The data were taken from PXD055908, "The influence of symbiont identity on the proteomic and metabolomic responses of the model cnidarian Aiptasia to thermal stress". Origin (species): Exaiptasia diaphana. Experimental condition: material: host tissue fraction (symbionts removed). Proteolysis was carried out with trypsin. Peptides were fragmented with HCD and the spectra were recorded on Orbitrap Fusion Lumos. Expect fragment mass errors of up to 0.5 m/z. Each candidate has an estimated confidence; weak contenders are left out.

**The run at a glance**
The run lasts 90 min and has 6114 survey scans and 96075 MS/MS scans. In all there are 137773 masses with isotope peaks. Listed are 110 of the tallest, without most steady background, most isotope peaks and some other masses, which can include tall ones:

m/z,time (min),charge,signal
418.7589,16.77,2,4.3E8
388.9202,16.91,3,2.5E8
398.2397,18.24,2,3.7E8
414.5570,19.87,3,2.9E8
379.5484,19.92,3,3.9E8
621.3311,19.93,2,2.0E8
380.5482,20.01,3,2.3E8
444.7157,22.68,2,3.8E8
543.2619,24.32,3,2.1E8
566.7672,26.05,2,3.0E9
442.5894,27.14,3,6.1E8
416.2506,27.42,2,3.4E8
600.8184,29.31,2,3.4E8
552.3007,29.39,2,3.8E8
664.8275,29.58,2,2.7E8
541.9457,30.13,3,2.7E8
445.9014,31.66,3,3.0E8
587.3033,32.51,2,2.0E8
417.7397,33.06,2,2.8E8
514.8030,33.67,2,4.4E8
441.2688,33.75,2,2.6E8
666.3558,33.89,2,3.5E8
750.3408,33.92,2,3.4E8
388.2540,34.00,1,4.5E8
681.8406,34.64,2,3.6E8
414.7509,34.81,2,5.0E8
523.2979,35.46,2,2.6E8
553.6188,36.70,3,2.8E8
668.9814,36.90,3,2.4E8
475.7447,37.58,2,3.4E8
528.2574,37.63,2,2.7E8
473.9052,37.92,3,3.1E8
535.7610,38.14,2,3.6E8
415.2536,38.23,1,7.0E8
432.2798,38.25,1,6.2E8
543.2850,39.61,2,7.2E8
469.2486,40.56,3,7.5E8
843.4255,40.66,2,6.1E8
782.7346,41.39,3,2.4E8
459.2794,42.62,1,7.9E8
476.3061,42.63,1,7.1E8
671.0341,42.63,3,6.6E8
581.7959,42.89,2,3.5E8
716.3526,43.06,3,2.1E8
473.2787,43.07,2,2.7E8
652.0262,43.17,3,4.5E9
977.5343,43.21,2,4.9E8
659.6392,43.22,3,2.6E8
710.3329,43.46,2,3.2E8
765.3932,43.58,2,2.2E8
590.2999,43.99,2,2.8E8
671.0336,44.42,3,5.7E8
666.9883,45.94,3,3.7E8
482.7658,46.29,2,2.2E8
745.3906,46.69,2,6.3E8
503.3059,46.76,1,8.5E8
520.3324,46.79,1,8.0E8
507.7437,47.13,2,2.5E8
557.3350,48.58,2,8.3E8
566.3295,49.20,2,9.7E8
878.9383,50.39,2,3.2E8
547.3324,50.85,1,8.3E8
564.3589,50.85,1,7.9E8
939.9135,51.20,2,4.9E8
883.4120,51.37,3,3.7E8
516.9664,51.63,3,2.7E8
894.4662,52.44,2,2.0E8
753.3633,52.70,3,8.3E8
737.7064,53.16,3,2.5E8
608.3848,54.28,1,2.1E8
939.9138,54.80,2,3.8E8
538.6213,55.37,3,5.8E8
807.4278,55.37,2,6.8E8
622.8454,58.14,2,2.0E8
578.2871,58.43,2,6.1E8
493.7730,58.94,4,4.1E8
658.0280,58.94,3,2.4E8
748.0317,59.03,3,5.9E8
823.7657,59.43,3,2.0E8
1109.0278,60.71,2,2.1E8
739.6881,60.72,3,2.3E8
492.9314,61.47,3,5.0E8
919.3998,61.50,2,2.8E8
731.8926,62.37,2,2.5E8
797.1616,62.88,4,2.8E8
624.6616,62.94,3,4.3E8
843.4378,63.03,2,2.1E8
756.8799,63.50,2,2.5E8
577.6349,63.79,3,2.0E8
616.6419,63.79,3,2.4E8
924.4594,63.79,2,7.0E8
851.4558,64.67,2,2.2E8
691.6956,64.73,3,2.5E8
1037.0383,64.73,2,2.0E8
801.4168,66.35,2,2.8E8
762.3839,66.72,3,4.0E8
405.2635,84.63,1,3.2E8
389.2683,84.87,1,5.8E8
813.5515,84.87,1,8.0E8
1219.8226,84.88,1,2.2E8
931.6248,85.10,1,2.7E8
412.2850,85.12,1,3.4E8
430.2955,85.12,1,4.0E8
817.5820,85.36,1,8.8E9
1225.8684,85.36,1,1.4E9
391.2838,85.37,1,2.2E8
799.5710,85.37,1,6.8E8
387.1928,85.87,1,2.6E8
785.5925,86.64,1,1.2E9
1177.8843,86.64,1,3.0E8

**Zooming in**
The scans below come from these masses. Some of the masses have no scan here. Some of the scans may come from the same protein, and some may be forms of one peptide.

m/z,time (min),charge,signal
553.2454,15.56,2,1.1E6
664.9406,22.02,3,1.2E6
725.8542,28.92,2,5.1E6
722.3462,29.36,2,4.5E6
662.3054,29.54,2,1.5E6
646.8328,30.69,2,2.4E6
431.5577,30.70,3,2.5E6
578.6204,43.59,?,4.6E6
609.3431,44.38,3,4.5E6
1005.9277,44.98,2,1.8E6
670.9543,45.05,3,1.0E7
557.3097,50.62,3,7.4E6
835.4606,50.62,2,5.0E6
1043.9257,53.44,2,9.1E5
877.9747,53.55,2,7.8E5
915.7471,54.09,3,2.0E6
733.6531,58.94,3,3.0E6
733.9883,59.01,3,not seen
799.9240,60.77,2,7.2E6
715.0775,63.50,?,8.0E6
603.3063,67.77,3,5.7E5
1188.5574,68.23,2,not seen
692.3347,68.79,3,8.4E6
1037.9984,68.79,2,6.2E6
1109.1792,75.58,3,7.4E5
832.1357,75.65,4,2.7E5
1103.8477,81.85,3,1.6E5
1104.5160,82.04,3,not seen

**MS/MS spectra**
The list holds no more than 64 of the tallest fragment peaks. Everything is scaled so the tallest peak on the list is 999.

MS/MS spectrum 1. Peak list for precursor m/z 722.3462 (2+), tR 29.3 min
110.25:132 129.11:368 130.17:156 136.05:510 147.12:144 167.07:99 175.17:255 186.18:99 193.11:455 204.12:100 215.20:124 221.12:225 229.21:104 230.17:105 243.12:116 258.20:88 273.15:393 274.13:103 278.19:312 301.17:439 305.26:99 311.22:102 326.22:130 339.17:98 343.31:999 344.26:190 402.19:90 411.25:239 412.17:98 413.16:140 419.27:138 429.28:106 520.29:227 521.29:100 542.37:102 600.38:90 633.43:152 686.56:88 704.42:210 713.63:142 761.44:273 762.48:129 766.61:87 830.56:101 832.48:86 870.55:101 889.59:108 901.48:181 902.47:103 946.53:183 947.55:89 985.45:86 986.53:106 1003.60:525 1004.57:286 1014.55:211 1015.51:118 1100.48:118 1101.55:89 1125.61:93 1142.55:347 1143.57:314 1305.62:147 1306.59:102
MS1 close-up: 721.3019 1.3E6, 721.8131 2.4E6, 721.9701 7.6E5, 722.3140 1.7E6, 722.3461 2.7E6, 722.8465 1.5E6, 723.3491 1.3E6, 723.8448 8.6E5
Proposed sequence: GYGYGGGAGALTNTGK, probability 99%
Labelled peaks: 147.12 y1+; 204.12 y2+; 305.26 y3+; 419.27 y4+; 520.29 y5+; 633.43 y6+; 704.42 y7+; 761.44 y8+; 832.48 y9+; 889.59 y10+; 946.53 y11+; 1003.60 y12+; 221.12 b2+; 278.19 b3+; 129.11 y1-H2O+; 186.18 y2-H2O+; 402.19 y4-NH3+; 986.53 y12-NH3+; 193.11 a2+; 413.16 a4+; 713.63 prec-H2O++; 136.05 immonium Y; 521.29 y5+ 13C; 762.48 y8+ 13C; 947.55 y11+ 13C; 1004.57 y12+ 13C

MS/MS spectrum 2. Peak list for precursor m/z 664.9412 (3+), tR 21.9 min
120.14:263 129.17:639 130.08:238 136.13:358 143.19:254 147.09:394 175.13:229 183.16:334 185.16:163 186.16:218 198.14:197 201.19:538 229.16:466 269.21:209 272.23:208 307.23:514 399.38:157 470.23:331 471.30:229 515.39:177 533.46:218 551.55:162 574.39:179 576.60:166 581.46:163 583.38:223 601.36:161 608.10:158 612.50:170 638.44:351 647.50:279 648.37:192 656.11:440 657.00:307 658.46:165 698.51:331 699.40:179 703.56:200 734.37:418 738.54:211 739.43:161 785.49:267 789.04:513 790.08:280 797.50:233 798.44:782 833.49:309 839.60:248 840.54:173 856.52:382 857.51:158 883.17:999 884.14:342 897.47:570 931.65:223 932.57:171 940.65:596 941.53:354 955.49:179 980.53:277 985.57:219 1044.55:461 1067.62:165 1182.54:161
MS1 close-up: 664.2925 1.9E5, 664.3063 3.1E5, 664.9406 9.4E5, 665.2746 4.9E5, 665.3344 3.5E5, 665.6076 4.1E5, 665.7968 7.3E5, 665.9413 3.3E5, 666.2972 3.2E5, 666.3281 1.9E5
Proposed sequence: LDSTTC[Carbamidomethyl]C[Carbamidomethyl]DRDGEIYC[Carbamidomethyl]K, probability 99%
Labelled peaks: 147.09 y1+; 307.23 y2+; 470.23 y3+; 583.38 y4+; 658.46 y10++; 738.54 y11++; 789.04 y12++; 839.60 y13++; 883.17 y14++; 940.65 y15++; 229.16 b2+; 129.17 y1-H2O+; 201.19 a2+; 136.13 immonium Y

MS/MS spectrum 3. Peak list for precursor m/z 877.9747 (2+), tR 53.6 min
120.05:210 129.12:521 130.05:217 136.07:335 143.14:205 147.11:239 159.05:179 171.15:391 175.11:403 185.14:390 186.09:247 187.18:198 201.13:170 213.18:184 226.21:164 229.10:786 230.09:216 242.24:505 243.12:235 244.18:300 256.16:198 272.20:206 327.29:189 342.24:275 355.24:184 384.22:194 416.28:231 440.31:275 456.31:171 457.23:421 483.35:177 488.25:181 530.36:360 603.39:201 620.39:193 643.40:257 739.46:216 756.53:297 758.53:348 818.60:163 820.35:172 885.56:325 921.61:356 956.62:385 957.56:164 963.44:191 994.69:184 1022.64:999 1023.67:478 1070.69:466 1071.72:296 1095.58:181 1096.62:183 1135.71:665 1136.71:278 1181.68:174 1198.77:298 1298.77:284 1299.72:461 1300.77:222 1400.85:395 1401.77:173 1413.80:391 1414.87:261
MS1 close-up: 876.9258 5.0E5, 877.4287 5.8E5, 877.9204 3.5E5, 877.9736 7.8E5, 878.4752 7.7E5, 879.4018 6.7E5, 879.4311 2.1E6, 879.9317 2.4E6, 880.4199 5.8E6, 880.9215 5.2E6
Proposed sequence: [Carbamidomethyl]-GNIDYITYTQILKR, probability 65%; else anything else, probability 35%
Labelled peaks: 175.11 y1+; 416.28 y3+; 758.53 y6+; 921.61 y7+; 1022.64 y8+; 1135.71 y9+; 1298.77 y10+; 1413.80 y11+; 229.10 b2+; 342.24 b3+; 457.23 b4+; 620.39 b5+; 440.31 b4-NH3+; 603.39 b5-NH3+; 201.13 a2+; 136.07 immonium Y; 1023.67 y8+ 13C; 1136.71 y9+ 13C; 1414.87 y11+ 13C

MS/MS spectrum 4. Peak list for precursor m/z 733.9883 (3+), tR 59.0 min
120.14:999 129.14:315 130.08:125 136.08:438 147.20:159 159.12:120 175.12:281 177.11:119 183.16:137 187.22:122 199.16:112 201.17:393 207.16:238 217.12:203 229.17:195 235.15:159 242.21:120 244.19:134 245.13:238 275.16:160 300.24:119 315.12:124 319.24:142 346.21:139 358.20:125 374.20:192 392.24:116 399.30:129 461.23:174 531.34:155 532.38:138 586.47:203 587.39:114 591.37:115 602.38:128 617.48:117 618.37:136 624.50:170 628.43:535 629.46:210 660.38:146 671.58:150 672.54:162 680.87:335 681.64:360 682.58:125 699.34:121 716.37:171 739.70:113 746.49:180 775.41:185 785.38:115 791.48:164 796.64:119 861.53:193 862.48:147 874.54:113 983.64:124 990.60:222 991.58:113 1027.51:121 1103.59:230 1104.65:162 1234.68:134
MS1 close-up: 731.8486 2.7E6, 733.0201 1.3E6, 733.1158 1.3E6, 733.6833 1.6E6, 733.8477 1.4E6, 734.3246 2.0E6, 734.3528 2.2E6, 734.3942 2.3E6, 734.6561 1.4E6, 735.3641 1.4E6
Proposed sequence: FSEDEIDEMLEDC[Carbamidomethyl]PVDKK picked at isotope +1, probability 99%
Labelled peaks: 147.20 y1+; 275.16 y2+; 586.47 y5+; 746.49 y6+; 861.53 y7+; 990.60 y8+; 1103.59 y9+; 1234.68 y10+; 796.64 y13++; 235.15 b2+; 129.14 y1-H2O+; 346.21 b3-H2O+; 461.23 b4-H2O+; 207.16 a2+; 120.14 immonium F; 991.58 y8+ 13C; 1104.65 y9+ 13C

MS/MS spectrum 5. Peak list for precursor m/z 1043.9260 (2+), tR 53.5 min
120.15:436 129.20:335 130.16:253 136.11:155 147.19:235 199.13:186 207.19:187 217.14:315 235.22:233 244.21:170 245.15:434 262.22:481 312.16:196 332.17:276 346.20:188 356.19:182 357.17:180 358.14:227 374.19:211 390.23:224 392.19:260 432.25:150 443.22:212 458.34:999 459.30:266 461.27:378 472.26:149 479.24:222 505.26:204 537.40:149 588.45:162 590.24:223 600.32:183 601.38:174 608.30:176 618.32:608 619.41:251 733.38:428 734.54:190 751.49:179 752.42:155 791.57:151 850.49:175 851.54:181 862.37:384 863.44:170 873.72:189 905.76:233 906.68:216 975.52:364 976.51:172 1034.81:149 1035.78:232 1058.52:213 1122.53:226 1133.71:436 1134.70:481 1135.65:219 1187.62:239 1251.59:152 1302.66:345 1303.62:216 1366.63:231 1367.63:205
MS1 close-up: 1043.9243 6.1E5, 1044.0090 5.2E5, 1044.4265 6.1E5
Proposed sequence: FSEDEIDEM[Oxidation]LEDC[Carbamidomethyl]PVDK, probability 99%
Labelled peaks: 147.19 y1+; 262.22 y2+; 458.34 y4+; 618.32 y5+; 733.38 y6+; 862.37 y7+; 975.52 y8+; 1122.53 y9+; 1251.59 y10+; 1366.63 y11+; 235.22 b2+; 479.24 b4+; 608.30 b5+; 129.20 y1-H2O+; 244.21 y2-H2O+; 245.15 y2-NH3+; 600.32 y5-H2O+; 217.14 b2-H2O+; 346.20 b3-H2O+; 461.27 b4-H2O+; 590.24 b5-H2O+; 207.19 a2+; 459.30 y4+ 13C; 619.41 y5+ 13C; 734.54 y6+ 13C; 863.44 y7+ 13C; 976.51 y8+ 13C; 1367.63 y11+ 13C

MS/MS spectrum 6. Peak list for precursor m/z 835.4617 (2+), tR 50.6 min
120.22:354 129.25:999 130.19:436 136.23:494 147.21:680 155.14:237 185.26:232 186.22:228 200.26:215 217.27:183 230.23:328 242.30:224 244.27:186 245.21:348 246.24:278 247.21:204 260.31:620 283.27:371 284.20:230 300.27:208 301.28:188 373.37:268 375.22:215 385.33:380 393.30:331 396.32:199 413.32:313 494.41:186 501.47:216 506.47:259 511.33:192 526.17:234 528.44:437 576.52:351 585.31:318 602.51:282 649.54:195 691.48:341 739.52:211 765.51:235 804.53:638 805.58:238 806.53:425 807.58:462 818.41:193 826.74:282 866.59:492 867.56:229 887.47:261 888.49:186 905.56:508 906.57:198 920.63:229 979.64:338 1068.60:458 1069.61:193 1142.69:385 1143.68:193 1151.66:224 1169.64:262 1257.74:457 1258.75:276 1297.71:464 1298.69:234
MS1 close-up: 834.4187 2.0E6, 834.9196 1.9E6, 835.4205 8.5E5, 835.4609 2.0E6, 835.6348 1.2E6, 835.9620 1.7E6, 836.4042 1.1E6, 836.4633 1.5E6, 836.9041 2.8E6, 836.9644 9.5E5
Proposed sequence: KGNIDYITYTQILK, probability 99%
Labelled peaks: 147.21 y1+; 260.31 y2+; 373.37 y3+; 501.47 y4+; 602.51 y5+; 765.51 y6+; 866.59 y7+; 979.64 y8+; 1142.69 y9+; 1257.74 y10+; 186.22 b2+; 300.27 b3+; 413.32 b4+; 528.44 b5+; 691.48 b6+; 804.53 b7+; 905.56 b8+; 1068.60 b9+; 1169.64 b10+; 1297.71 b11+; 649.54 b11++; 129.25 y1-H2O+; 242.30 y2-H2O+; 283.27 b3-NH3+; 396.32 b4-NH3+; 511.33 b5-NH3+; 887.47 b8-H2O+; 1151.66 b10-H2O+; 385.33 a4+; 826.74 prec-H2O++; 136.23 immonium Y; 805.58 b7+ 13C; 867.56 y7+ 13C; 906.57 b8+ 13C; 1069.61 b9+ 13C; 1143.68 y9+ 13C; 1258.75 y10+ 13C; 1298.69 b11+ 13C

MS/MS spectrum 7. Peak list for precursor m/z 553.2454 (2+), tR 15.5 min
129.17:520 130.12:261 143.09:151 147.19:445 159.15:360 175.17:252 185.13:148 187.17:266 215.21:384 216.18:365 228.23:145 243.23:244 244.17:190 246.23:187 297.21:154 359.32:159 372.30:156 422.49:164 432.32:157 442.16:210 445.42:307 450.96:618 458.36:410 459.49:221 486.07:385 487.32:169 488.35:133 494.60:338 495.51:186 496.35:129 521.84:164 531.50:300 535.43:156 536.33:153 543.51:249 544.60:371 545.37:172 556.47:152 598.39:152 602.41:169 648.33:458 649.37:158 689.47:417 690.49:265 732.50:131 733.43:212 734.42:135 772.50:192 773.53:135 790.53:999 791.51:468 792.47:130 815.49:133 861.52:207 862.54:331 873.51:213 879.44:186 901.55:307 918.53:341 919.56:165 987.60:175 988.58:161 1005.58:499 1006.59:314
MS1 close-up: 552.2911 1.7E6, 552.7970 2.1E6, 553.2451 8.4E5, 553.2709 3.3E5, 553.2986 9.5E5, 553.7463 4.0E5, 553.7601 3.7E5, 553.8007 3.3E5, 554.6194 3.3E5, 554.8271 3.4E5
Proposed sequence: no confident match

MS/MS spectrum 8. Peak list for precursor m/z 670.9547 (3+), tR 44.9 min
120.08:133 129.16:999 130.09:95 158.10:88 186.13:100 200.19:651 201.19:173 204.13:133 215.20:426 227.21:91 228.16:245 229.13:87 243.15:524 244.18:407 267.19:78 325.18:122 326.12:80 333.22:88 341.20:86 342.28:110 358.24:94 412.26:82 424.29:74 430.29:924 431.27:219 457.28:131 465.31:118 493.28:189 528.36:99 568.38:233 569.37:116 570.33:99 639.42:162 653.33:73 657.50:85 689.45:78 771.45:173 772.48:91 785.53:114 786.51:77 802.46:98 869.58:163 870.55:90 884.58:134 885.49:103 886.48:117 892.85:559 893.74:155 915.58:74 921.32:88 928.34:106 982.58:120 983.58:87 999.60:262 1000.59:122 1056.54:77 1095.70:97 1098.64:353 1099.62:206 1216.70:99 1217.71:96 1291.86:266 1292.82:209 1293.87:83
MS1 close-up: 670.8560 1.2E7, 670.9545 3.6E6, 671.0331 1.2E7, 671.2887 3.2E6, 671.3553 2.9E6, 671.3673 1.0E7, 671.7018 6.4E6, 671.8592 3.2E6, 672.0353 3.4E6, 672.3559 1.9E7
Proposed sequence: NAFAC[Carbamidomethyl]FDEDGVGSIHEDK, probability 90%
Labelled peaks: 528.36 y4+; 785.53 y7+; 884.58 y8+; 1056.54 y10+; 186.13 b2+; 333.22 b3+; 129.16 y1-H2O+; 158.10 a2+; 120.08 immonium F

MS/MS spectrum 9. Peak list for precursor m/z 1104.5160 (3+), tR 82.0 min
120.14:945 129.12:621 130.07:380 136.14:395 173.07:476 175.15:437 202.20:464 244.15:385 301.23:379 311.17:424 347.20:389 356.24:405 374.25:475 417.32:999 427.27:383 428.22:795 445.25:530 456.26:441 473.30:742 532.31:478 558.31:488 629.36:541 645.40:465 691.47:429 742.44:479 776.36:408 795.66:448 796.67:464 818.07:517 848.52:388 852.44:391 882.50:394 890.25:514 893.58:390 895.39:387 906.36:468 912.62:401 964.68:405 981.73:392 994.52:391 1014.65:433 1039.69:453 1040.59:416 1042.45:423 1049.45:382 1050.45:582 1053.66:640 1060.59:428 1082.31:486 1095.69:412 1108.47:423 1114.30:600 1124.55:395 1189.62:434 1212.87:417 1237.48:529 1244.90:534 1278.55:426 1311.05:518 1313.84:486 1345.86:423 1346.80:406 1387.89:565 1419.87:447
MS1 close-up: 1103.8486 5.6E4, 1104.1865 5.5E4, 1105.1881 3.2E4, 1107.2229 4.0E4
Proposed sequence: ATSNVFAMFDQAQIQEFKEAFNM[Oxidation]IDQNR picked at isotope +2, probability 90%
Labelled peaks: 175.15 y1+; 417.32 y3+; 532.31 y4+; 645.40 y5+; 906.36 y7+; 1053.66 y8+; 1124.55 y9+; 893.58 y14++; 1049.45 y17++; 1244.90 y20++; 1345.86 y22++; 173.07 b2+; 374.25 b4+; 473.30 b5+; 356.24 b4-H2O+; 691.47 b7+ or y11++; 120.14 immonium F

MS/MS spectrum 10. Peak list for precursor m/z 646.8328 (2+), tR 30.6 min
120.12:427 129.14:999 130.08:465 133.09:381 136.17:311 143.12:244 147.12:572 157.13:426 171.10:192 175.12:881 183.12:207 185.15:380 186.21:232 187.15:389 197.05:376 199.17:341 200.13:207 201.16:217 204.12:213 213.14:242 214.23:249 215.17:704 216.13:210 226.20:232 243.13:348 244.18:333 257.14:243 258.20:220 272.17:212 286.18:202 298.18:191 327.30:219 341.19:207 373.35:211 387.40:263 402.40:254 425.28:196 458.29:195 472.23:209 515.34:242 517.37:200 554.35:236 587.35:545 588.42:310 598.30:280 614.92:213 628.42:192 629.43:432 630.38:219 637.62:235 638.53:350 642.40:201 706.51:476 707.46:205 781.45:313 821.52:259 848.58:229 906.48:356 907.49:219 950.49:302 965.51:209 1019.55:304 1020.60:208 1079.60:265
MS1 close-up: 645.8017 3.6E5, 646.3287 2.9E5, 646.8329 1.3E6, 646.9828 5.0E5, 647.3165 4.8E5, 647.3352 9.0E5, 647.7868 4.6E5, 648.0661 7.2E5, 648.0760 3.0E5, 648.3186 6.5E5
Proposed sequence: GREEDTFALVR, probability 99%
Labelled peaks: 175.12 y1+; 387.40 y3+; 458.29 y4+; 706.51 y6+; 821.52 y7+; 950.49 y8+; 1079.60 y9+; 214.23 b2+; 472.23 b4+; 587.35 b5+; 906.48 b8+; 1019.55 b9+; 157.13 y1-H2O+; 120.12 immonium F; 707.46 y6+ 13C; 907.49 b8+ 13C; 1020.60 b9+ 13C

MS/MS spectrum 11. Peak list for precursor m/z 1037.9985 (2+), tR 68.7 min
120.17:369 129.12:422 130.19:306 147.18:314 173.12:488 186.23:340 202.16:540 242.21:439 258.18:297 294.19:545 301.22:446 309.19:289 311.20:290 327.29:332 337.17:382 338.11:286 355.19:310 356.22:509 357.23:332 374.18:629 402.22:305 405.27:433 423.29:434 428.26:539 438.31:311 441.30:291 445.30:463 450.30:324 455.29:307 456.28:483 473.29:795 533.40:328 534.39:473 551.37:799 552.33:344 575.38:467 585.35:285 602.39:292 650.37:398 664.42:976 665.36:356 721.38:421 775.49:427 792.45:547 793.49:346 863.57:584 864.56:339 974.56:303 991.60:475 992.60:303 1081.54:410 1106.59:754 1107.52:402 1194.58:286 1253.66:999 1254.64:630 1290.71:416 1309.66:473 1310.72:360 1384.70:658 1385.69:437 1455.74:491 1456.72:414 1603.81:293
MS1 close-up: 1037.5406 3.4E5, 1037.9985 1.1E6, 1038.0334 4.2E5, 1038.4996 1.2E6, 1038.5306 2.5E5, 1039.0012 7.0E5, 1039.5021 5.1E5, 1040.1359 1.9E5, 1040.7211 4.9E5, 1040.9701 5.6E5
Proposed sequence: ATSNVFAMFDQAQIQEFK, probability 99%
Labelled peaks: 147.18 y1+; 294.19 y2+; 423.29 y3+; 551.37 y4+; 664.42 y5+; 792.45 y6+; 863.57 y7+; 991.60 y8+; 1106.59 y9+; 1253.66 y10+; 1384.70 y11+; 1455.74 y12+; 173.12 b2+; 374.18 b4+; 473.29 b5+; 129.12 y1-H2O+; 242.21 b3-H2O+; 356.22 b4-H2O+; 455.29 b5-H2O+; 456.28 b5-NH3+; 602.39 b6-H2O+; 1194.58 b11-H2O+; 445.30 a5+; 120.17 immonium F; 552.33 y4+ 13C; 665.36 y5+ 13C; 793.49 y6+ 13C; 864.56 y7+ 13C; 992.60 y8+ 13C; 1107.52 y9+ 13C; 1254.64 y10+ 13C; 1385.69 y11+ 13C; 1456.72 y12+ 13C

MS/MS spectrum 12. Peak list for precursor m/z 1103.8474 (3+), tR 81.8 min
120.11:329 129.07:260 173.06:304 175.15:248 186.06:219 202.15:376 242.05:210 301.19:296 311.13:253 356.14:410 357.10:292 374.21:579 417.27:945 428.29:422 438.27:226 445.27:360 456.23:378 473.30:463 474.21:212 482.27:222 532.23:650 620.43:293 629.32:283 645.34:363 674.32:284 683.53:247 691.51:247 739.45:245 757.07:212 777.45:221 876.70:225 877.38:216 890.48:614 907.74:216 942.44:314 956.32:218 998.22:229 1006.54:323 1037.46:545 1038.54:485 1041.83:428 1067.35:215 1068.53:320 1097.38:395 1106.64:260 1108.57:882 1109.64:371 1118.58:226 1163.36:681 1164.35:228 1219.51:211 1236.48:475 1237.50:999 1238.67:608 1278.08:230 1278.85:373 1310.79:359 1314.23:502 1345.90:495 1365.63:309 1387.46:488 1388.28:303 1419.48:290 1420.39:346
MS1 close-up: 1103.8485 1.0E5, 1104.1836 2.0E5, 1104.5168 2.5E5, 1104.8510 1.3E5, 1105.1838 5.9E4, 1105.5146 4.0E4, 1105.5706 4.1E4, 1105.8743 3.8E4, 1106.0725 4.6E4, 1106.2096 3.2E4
Against scan 11, this peptide measures about 1234.54 Da heavier. The peaks in common include that scan's b2+, b4+ and b5+.
Proposed sequence: ATSNVFAM[Oxidation]FDQAQIQEFKEAFNMIDQNR, probability 99%
Labelled peaks: 175.15 y1+; 417.27 y3+; 532.23 y4+; 645.34 y5+; 890.48 y7+; 1037.46 y8+; 1108.57 y9+; 1237.50 y10+; 1365.63 y11+; 683.53 y11++; 757.07 y12++; 942.44 y15++; 1041.83 y17++; 1163.36 y19++; 1236.48 y20++; 1345.90 y22++; 1419.48 y23++; 173.06 b2+; 374.21 b4+; 473.30 b5+; 620.43 b6+; 691.51 b7+; 1219.51 y10-H2O+; 876.70 y14-H2O++; 456.23 b5-NH3+; 674.32 b7-NH3+; 120.11 immonium F; 1109.64 y9+ 13C; 1238.67 y10+ 13C

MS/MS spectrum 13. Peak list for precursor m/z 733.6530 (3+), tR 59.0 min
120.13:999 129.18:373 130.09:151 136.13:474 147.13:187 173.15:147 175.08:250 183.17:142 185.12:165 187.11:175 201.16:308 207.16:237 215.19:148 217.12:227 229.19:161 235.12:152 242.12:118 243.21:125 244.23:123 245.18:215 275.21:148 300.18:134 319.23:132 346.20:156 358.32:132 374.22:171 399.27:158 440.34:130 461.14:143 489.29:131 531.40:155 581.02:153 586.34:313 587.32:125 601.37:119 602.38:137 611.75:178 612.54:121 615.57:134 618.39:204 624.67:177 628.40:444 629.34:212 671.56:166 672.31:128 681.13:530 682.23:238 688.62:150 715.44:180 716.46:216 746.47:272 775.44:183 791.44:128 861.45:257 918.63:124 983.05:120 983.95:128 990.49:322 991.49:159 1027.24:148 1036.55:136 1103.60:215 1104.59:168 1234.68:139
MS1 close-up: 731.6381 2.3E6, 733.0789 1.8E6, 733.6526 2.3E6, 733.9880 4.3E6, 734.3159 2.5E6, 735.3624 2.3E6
Against scan 5, the neutral mass is about 112.10 Da heavier. The peaks in common include that scan's b2+ and y1+. Shifted by that mass: scan 5's y9+ to 1234.68 (y10+ here).
Proposed sequence: FSEDEIDEMLEDC[Carbamidomethyl]PVDKK, probability 99%
Labelled peaks: 147.13 y1+; 275.21 y2+; 489.29 y4+; 245.18 y4++; 586.34 y5+; 746.47 y6+; 861.45 y7+; 990.49 y8+; 1103.60 y9+; 1234.68 y10+; 918.63 y15++; 983.05 y16++; 235.12 b2+; 1027.24 b17++; 129.18 y1-H2O+; 217.12 b2-H2O+; 346.20 b3-H2O+; 207.16 a2+; 120.13 immonium F; 587.32 y5+ 13C; 991.49 y8+ 13C; 1104.59 y9+ 13C

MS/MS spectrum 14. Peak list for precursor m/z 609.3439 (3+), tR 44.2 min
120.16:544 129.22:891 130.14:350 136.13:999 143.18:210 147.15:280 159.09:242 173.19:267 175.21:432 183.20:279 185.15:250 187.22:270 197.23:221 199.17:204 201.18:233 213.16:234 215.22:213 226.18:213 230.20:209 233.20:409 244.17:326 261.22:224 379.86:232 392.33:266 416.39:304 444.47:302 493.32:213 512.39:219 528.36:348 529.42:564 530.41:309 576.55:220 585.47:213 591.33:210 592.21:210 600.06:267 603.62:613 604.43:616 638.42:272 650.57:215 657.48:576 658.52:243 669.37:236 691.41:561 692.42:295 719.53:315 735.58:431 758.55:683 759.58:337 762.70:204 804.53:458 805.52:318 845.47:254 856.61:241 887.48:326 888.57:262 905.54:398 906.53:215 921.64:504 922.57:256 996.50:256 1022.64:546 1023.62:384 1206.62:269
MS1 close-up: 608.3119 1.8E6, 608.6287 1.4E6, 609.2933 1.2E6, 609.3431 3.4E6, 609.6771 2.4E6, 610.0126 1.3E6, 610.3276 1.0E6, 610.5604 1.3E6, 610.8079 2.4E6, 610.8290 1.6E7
Relative to scan 6, this peptide measures about 156.10 Da heavier. The peaks in common include scan 6's b5+, b6+, b7+ and b8+. Shifted by that mass: that scan's y2+ to 416.39 (y3+ here), y3+ to 529.42 (y4+ here), y4+ to 657.48 (y5+ here), y5+ to 758.55 (y6+ here), y6+ to 921.64 (y7+ here).
Proposed sequence: KGNIDYITYTQILKR, probability 99%
Labelled peaks: 175.21 y1+; 416.39 y3+; 529.42 y4+; 657.48 y5+; 758.55 y6+; 379.86 y6++; 921.64 y7+; 1022.64 y8+; 528.36 b5+; 691.41 b6+; 804.53 b7+; 905.54 b8+; 585.47 b10++; 762.70 b13++; 444.47 b8-H2O++; 576.55 b10-H2O++; 603.62 prec-H2O+++; 136.13 immonium Y; 658.52 y5+ 13C; 692.42 b6+ 13C; 759.58 y6+ 13C; 906.53 b8+ 13C; 922.57 y7+ 13C; 1023.62 y8+ 13C

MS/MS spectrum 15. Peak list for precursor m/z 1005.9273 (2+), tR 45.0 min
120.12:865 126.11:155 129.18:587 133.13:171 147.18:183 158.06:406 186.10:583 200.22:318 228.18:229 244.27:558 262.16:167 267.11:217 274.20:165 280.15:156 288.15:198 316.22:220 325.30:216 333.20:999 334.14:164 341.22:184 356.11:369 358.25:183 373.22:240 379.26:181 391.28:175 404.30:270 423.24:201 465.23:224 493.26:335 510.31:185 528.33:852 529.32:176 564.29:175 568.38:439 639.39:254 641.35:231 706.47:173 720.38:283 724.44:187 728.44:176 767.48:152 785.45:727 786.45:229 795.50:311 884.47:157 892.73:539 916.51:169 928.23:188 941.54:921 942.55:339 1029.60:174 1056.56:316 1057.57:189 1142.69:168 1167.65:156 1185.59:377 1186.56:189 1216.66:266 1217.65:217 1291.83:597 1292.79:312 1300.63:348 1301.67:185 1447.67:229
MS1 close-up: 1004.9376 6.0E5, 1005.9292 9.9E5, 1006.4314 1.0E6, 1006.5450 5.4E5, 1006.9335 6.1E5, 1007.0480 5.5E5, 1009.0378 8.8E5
Same neutral mass as scan 8, at another charge and at about the same time. Shared peaks include scan 8's b2+, b3+, y4+, y7+, y8+ and y10+.
Proposed sequence: NAFAC[Carbamidomethyl]FDEDGVGSIHEDK, probability 99%
Labelled peaks: 147.18 y1+; 262.16 y2+; 391.28 y3+; 528.33 y4+; 641.35 y5+; 728.44 y6+; 785.45 y7+; 884.47 y8+; 941.54 y9+; 1056.56 y10+; 1185.59 y11+; 1300.63 y12+; 1447.67 y13+; 724.44 y13++; 186.10 b2+; 333.20 b3+; 404.30 b4+; 564.29 b5+; 129.18 y1-H2O+; 373.22 y3-H2O+; 510.31 y4-H2O+; 767.48 y7-H2O+; 1167.65 y11-H2O+; 316.22 b3-NH3+; 158.06 a2+; 120.12 immonium F; 529.32 y4+ 13C; 786.45 y7+ 13C; 942.55 y9+ 13C; 1057.57 y10+ 13C; 1186.56 y11+ 13C; 1301.67 y12+ 13C

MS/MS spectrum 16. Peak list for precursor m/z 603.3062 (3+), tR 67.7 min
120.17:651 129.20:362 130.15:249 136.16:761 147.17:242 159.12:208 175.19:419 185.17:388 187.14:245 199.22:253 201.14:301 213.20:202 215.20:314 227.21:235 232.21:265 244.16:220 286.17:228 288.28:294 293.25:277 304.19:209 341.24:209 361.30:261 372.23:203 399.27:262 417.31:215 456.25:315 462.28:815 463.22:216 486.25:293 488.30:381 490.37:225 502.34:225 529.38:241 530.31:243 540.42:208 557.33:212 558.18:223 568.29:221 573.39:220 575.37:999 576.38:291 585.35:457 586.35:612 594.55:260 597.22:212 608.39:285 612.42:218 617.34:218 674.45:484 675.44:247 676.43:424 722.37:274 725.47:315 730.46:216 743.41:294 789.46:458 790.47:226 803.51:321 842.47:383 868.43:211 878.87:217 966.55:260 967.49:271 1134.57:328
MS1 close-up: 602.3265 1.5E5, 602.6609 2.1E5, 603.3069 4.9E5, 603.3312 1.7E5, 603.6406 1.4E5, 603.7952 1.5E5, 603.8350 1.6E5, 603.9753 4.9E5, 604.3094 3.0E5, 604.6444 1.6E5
Proposed sequence: TPRM[Oxidation]ATIAM[Oxidation]EVLAESR, probability 80%; else anything else, probability 20%
Labelled peaks: 175.19 y1+; 462.28 y4+; 575.37 y5+; 288.28 y5++; 674.45 y6+; 803.51 y7+; 199.22 b2+; 502.34 b4+; 573.39 b5+; 617.34 b11++; 244.16 y2-H2O+; 557.33 y5-H2O+; 608.39 b11-H2O++; 1134.57 b10+ or y10+; 463.22 y4+ 13C; 576.38 y5+ 13C; 675.44 y6+ 13C

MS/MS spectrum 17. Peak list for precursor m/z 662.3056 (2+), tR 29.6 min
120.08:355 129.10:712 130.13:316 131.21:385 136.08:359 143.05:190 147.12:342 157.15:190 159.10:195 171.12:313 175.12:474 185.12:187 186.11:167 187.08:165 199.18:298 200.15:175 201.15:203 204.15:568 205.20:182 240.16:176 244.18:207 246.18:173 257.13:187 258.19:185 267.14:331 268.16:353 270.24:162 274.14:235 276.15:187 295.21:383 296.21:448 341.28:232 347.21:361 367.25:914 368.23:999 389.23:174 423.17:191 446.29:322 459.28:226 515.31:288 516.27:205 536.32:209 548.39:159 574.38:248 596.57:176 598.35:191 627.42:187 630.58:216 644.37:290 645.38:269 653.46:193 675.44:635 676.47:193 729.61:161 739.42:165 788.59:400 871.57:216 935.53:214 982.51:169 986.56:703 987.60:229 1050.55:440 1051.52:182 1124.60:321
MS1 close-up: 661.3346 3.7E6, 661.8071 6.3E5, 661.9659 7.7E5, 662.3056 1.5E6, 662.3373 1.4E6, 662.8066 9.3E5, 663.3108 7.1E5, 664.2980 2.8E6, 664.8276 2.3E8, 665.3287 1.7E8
Proposed sequence: LC[Carbamidomethyl]DM[Oxidation]LTQVGDR, probability 99%
Labelled peaks: 175.12 y1+; 347.21 y3+; 446.29 y4+; 574.38 y5+; 675.44 y6+; 788.59 y7+; 935.53 y8+; 1050.55 y9+; 274.14 b2+; 389.23 b3+; 536.32 b4+; 157.15 y1-H2O+; 246.18 a2+; 653.46 prec-H2O++; 676.47 y6+ 13C; 1051.52 y9+ 13C

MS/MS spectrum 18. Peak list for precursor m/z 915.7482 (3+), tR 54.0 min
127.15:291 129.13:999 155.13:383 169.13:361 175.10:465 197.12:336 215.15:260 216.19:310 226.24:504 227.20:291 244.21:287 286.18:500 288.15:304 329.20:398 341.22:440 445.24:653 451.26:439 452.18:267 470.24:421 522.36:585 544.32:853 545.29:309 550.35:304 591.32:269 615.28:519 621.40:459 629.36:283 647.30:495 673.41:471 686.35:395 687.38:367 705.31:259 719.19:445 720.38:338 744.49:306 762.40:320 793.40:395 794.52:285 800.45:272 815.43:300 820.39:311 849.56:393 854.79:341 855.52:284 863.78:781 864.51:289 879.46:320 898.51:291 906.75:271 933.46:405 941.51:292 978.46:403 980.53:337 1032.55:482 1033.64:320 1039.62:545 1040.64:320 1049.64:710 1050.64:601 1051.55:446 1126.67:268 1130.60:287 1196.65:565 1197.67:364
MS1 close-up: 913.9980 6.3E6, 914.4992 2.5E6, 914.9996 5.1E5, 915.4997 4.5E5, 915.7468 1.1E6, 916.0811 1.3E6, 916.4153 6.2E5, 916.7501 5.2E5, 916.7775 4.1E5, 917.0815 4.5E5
Proposed sequence: [Acetyl]-SDNKC[Carbamidomethyl]PAC[Carbamidomethyl]SKPVYFAEEVVASGC[Carbamidomethyl]K, probability 99%
Labelled peaks: 451.26 y4+; 522.36 y5+; 621.40 y6+; 849.56 y8+; 978.46 y9+; 1049.64 y10+; 1196.65 y11+; 591.32 y16+++; 244.21 b4++; 647.30 b5+; 744.49 b6+; 815.43 b7+; 129.13 y1-H2O+; 341.22 b3-H2O+; 629.36 b5-H2O+; 1050.64 y10+ 13C; 1197.67 y11+ 13C

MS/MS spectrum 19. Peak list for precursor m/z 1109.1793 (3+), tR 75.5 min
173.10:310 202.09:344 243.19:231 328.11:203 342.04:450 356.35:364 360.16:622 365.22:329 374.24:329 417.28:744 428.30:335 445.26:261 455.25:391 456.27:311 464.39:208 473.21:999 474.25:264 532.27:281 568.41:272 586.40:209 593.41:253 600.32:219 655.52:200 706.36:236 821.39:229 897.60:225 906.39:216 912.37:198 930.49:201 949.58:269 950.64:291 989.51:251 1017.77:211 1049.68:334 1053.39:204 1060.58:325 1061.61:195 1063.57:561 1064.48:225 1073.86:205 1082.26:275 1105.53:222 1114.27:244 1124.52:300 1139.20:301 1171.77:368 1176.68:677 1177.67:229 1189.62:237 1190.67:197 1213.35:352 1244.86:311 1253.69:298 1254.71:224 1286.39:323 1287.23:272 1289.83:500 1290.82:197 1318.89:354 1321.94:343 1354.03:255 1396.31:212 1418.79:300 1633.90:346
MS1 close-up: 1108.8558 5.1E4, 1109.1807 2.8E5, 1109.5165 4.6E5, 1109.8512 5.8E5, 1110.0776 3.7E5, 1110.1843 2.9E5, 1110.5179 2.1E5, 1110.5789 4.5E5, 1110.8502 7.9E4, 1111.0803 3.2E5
Compared with scan 12, the neutral mass is about 16.00 Da heavier. Shared peaks include scan 12's b2+, b4+, b5+, y3+ and y4+. Moved by the same mass, divided by the ion's charge: scan 12's y7+ to 906.39, y8+ to 1053.39, y9+ to 1124.52, y10+ to 1253.69, y17++ to 1049.68.
Proposed sequence: ATSNVFAM[Oxidation]FDQAQIQEFKEAFNM[Oxidation]IDQNR, probability 90%
Labelled peaks: 417.28 y3+; 532.27 y4+; 906.39 y7+; 1053.39 y8+; 1124.52 y9+; 1253.69 y10+; 1049.68 y17++; 1244.86 y20++; 1354.03 y22++; 173.10 b2+; 374.24 b4+; 473.21 b5+; 455.25 b5-H2O+; 821.39 b8-NH3+; 445.26 a5+; 474.25 b5+ 13C; 1254.71 y10+ 13C

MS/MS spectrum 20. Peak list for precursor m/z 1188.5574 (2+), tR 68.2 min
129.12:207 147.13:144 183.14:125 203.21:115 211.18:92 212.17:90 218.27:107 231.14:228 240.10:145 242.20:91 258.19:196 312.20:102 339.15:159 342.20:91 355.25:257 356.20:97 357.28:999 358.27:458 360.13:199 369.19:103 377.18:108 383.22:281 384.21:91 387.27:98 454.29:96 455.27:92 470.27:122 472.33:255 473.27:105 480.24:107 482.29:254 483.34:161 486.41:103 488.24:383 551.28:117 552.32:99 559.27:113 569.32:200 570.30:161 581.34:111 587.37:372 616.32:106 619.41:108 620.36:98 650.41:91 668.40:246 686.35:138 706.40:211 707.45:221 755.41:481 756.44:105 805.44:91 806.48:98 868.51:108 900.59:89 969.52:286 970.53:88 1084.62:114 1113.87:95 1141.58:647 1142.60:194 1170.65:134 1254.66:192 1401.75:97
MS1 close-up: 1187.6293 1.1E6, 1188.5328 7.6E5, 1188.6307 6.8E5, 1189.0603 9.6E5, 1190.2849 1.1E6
Proposed sequence: unassigned

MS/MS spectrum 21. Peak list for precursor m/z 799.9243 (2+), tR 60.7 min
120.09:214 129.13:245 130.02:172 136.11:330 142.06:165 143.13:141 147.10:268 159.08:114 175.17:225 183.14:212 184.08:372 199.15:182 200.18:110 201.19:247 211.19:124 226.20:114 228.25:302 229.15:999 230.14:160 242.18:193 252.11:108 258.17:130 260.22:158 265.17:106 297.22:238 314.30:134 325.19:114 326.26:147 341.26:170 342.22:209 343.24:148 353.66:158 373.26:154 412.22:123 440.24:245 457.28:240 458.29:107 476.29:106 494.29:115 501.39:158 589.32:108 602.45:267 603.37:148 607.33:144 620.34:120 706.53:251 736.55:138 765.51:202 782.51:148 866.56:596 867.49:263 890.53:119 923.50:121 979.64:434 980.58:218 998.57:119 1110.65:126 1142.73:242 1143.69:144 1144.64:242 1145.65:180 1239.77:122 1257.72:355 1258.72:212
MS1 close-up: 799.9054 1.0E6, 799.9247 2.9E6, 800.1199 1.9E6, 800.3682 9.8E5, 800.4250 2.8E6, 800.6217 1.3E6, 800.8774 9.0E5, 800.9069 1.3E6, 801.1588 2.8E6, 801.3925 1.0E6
Relative to scan 6, this peptide measures about 71.07 Da lighter. The peaks in common include scan 6's y3+, y4+, y5+, y6+, y7+, y8+, y9+ and y10+. Shifted by that mass: scan 6's b3+ to 229.15 (b2+ here), b4+ to 342.22 (b3+ here), b5+ to 457.28 (b4+ here), b6+ to 620.34 (b5+ here).
Proposed sequence: [Carbamidomethyl]-GNIDYITYTQILK, probability 70%; else anything else, probability 30%
Labelled peaks: 147.10 y1+; 260.22 y2+; 373.26 y3+; 501.39 y4+; 602.45 y5+; 765.51 y6+; 866.56 y7+; 979.64 y8+; 1142.73 y9+; 1257.72 y10+; 229.15 b2+; 342.22 b3+; 457.28 b4+; 620.34 b5+; 129.13 y1-H2O+; 211.19 b2-H2O+; 325.19 b3-NH3+; 440.24 b4-NH3+; 201.19 a2+; 314.30 a3+; 136.11 immonium Y; 867.49 y7+ 13C; 980.58 y8+ 13C; 1143.69 y9+ 13C; 1258.72 y10+ 13C

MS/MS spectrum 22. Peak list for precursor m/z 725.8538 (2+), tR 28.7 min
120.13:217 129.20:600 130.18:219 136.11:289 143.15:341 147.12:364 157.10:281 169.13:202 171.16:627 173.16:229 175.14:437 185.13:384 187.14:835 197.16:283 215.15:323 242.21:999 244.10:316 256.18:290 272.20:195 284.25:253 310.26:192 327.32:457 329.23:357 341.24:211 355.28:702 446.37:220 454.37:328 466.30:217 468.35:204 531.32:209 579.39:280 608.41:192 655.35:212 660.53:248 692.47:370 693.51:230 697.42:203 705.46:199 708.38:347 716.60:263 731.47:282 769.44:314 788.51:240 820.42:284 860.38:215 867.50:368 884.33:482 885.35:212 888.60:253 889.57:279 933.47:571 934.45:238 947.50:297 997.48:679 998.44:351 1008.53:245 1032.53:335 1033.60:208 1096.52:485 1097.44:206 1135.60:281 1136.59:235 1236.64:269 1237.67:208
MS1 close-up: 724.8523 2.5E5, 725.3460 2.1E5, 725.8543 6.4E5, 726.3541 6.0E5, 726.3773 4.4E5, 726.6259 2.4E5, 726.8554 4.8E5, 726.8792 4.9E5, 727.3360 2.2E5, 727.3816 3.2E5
Proposed sequence: TLTSTSEAELENR, probability 99%
Labelled peaks: 175.14 y1+; 531.32 y4+; 660.53 y5+; 731.47 y6+; 860.38 y7+; 947.50 y8+; 1135.60 y10+; 1236.64 y11+; 215.15 b2+; 157.10 y1-H2O+; 272.20 y2-NH3+; 197.16 b2-H2O+; 187.14 a2+; 1136.59 y10+ 13C; 1237.67 y11+ 13C

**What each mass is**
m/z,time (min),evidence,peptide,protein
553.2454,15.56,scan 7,unassigned,-
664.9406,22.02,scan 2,LDSTTC[Carbamidomethyl]C[Carbamidomethyl]DRDGEIYC[Carbamidomethyl]K,LIM zinc-binding domain-containing protein (A0A913YE14)
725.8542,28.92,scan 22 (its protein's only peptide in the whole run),TLTSTSEAELENR,Golgin-84 (A0A913Y4X9) (rests on one peptide)
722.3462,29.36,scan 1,GYGYGGGAGALTNTGK,LIM zinc-binding domain-containing protein (A0A913YE14)
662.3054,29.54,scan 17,LC[Carbamidomethyl]DM[Oxidation]LTQVGDR,EF-hand domain-containing protein (A0A913XN05)
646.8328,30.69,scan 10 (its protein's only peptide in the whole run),GREEDTFALVR,L-type lectin-like domain-containing protein (A0A913YQ34) (rests on one peptide)
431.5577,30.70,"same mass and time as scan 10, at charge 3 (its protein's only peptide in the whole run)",GREEDTFALVR,L-type lectin-like domain-containing protein (A0A913YQ34) (rests on one peptide)
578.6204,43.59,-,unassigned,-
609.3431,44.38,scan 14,KGNIDYITYTQILKR,EF-hand domain-containing protein (A0A913XN05)
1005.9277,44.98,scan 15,NAFAC[Carbamidomethyl]FDEDGVGSIHEDK,EF-hand domain-containing protein (A0A913XN05)
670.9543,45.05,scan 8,NAFAC[Carbamidomethyl]FDEDGVGSIHEDK,EF-hand domain-containing protein (A0A913XN05)
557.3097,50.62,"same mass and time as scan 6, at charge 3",KGNIDYITYTQILK,EF-hand domain-containing protein (A0A913XN05)
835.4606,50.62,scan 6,KGNIDYITYTQILK,EF-hand domain-containing protein (A0A913XN05)
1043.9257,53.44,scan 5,FSEDEIDEM[Oxidation]LEDC[Carbamidomethyl]PVDK,EF-hand domain-containing protein (A0A913XN05)
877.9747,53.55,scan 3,[Carbamidomethyl]-GNIDYITYTQILKR (uncertain),"EF-hand domain-containing protein (A0A913XN05), if the peptide is right"
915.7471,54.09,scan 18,[Acetyl]-SDNKC[Carbamidomethyl]PAC[Carbamidomethyl]SKPVYFAEEVVASGC[Carbamidomethyl]K,LIM zinc-binding domain-containing protein (A0A913YE14)
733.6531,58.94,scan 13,FSEDEIDEMLEDC[Carbamidomethyl]PVDKK,EF-hand domain-containing protein (A0A913XN05)
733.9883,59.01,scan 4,FSEDEIDEMLEDC[Carbamidomethyl]PVDKK picked at isotope +1,EF-hand domain-containing protein (A0A913XN05)
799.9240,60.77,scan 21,[Carbamidomethyl]-GNIDYITYTQILK (uncertain),"EF-hand domain-containing protein (A0A913XN05), if the peptide is right"
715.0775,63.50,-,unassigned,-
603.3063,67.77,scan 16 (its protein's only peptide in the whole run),TPRM[Oxidation]ATIAM[Oxidation]EVLAESR (uncertain),"Cyclic nucleotide-binding domain-containing protein (A0A913YAB9), if the peptide is right (rests on one peptide)"
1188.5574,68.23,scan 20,unassigned,-
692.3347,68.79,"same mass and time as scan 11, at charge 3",ATSNVFAMFDQAQIQEFK,EF-hand domain-containing protein (A0A913XN05)
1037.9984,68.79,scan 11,ATSNVFAMFDQAQIQEFK,EF-hand domain-containing protein (A0A913XN05)
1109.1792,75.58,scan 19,ATSNVFAM[Oxidation]FDQAQIQEFKEAFNM[Oxidation]IDQNR,EF-hand domain-containing protein (A0A913XN05)
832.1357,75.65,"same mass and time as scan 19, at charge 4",ATSNVFAM[Oxidation]FDQAQIQEFKEAFNM[Oxidation]IDQNR,EF-hand domain-containing protein (A0A913XN05)
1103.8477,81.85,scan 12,ATSNVFAM[Oxidation]FDQAQIQEFKEAFNMIDQNR,EF-hand domain-containing protein (A0A913XN05)
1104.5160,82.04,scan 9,ATSNVFAMFDQAQIQEFKEAFNM[Oxidation]IDQNR picked at isotope +2,EF-hand domain-containing protein (A0A913XN05)

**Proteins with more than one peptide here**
- Scans 1, 2 and 18: 3 peptides of LIM zinc-binding domain-containing protein (A0A913YE14). These scans cover residues 2-25, 208-223 and 234-249 of its 339 residues.
- Scans 4, 5, 6, 8, 9, 11, 12, 13, 14, 15, 17 and 19: 8 peptides of EF-hand domain-containing protein (A0A913XN05). These scans cover residues 18-45 and 106-166 of its 179 residues. Scans 3 and 21 may belong here too.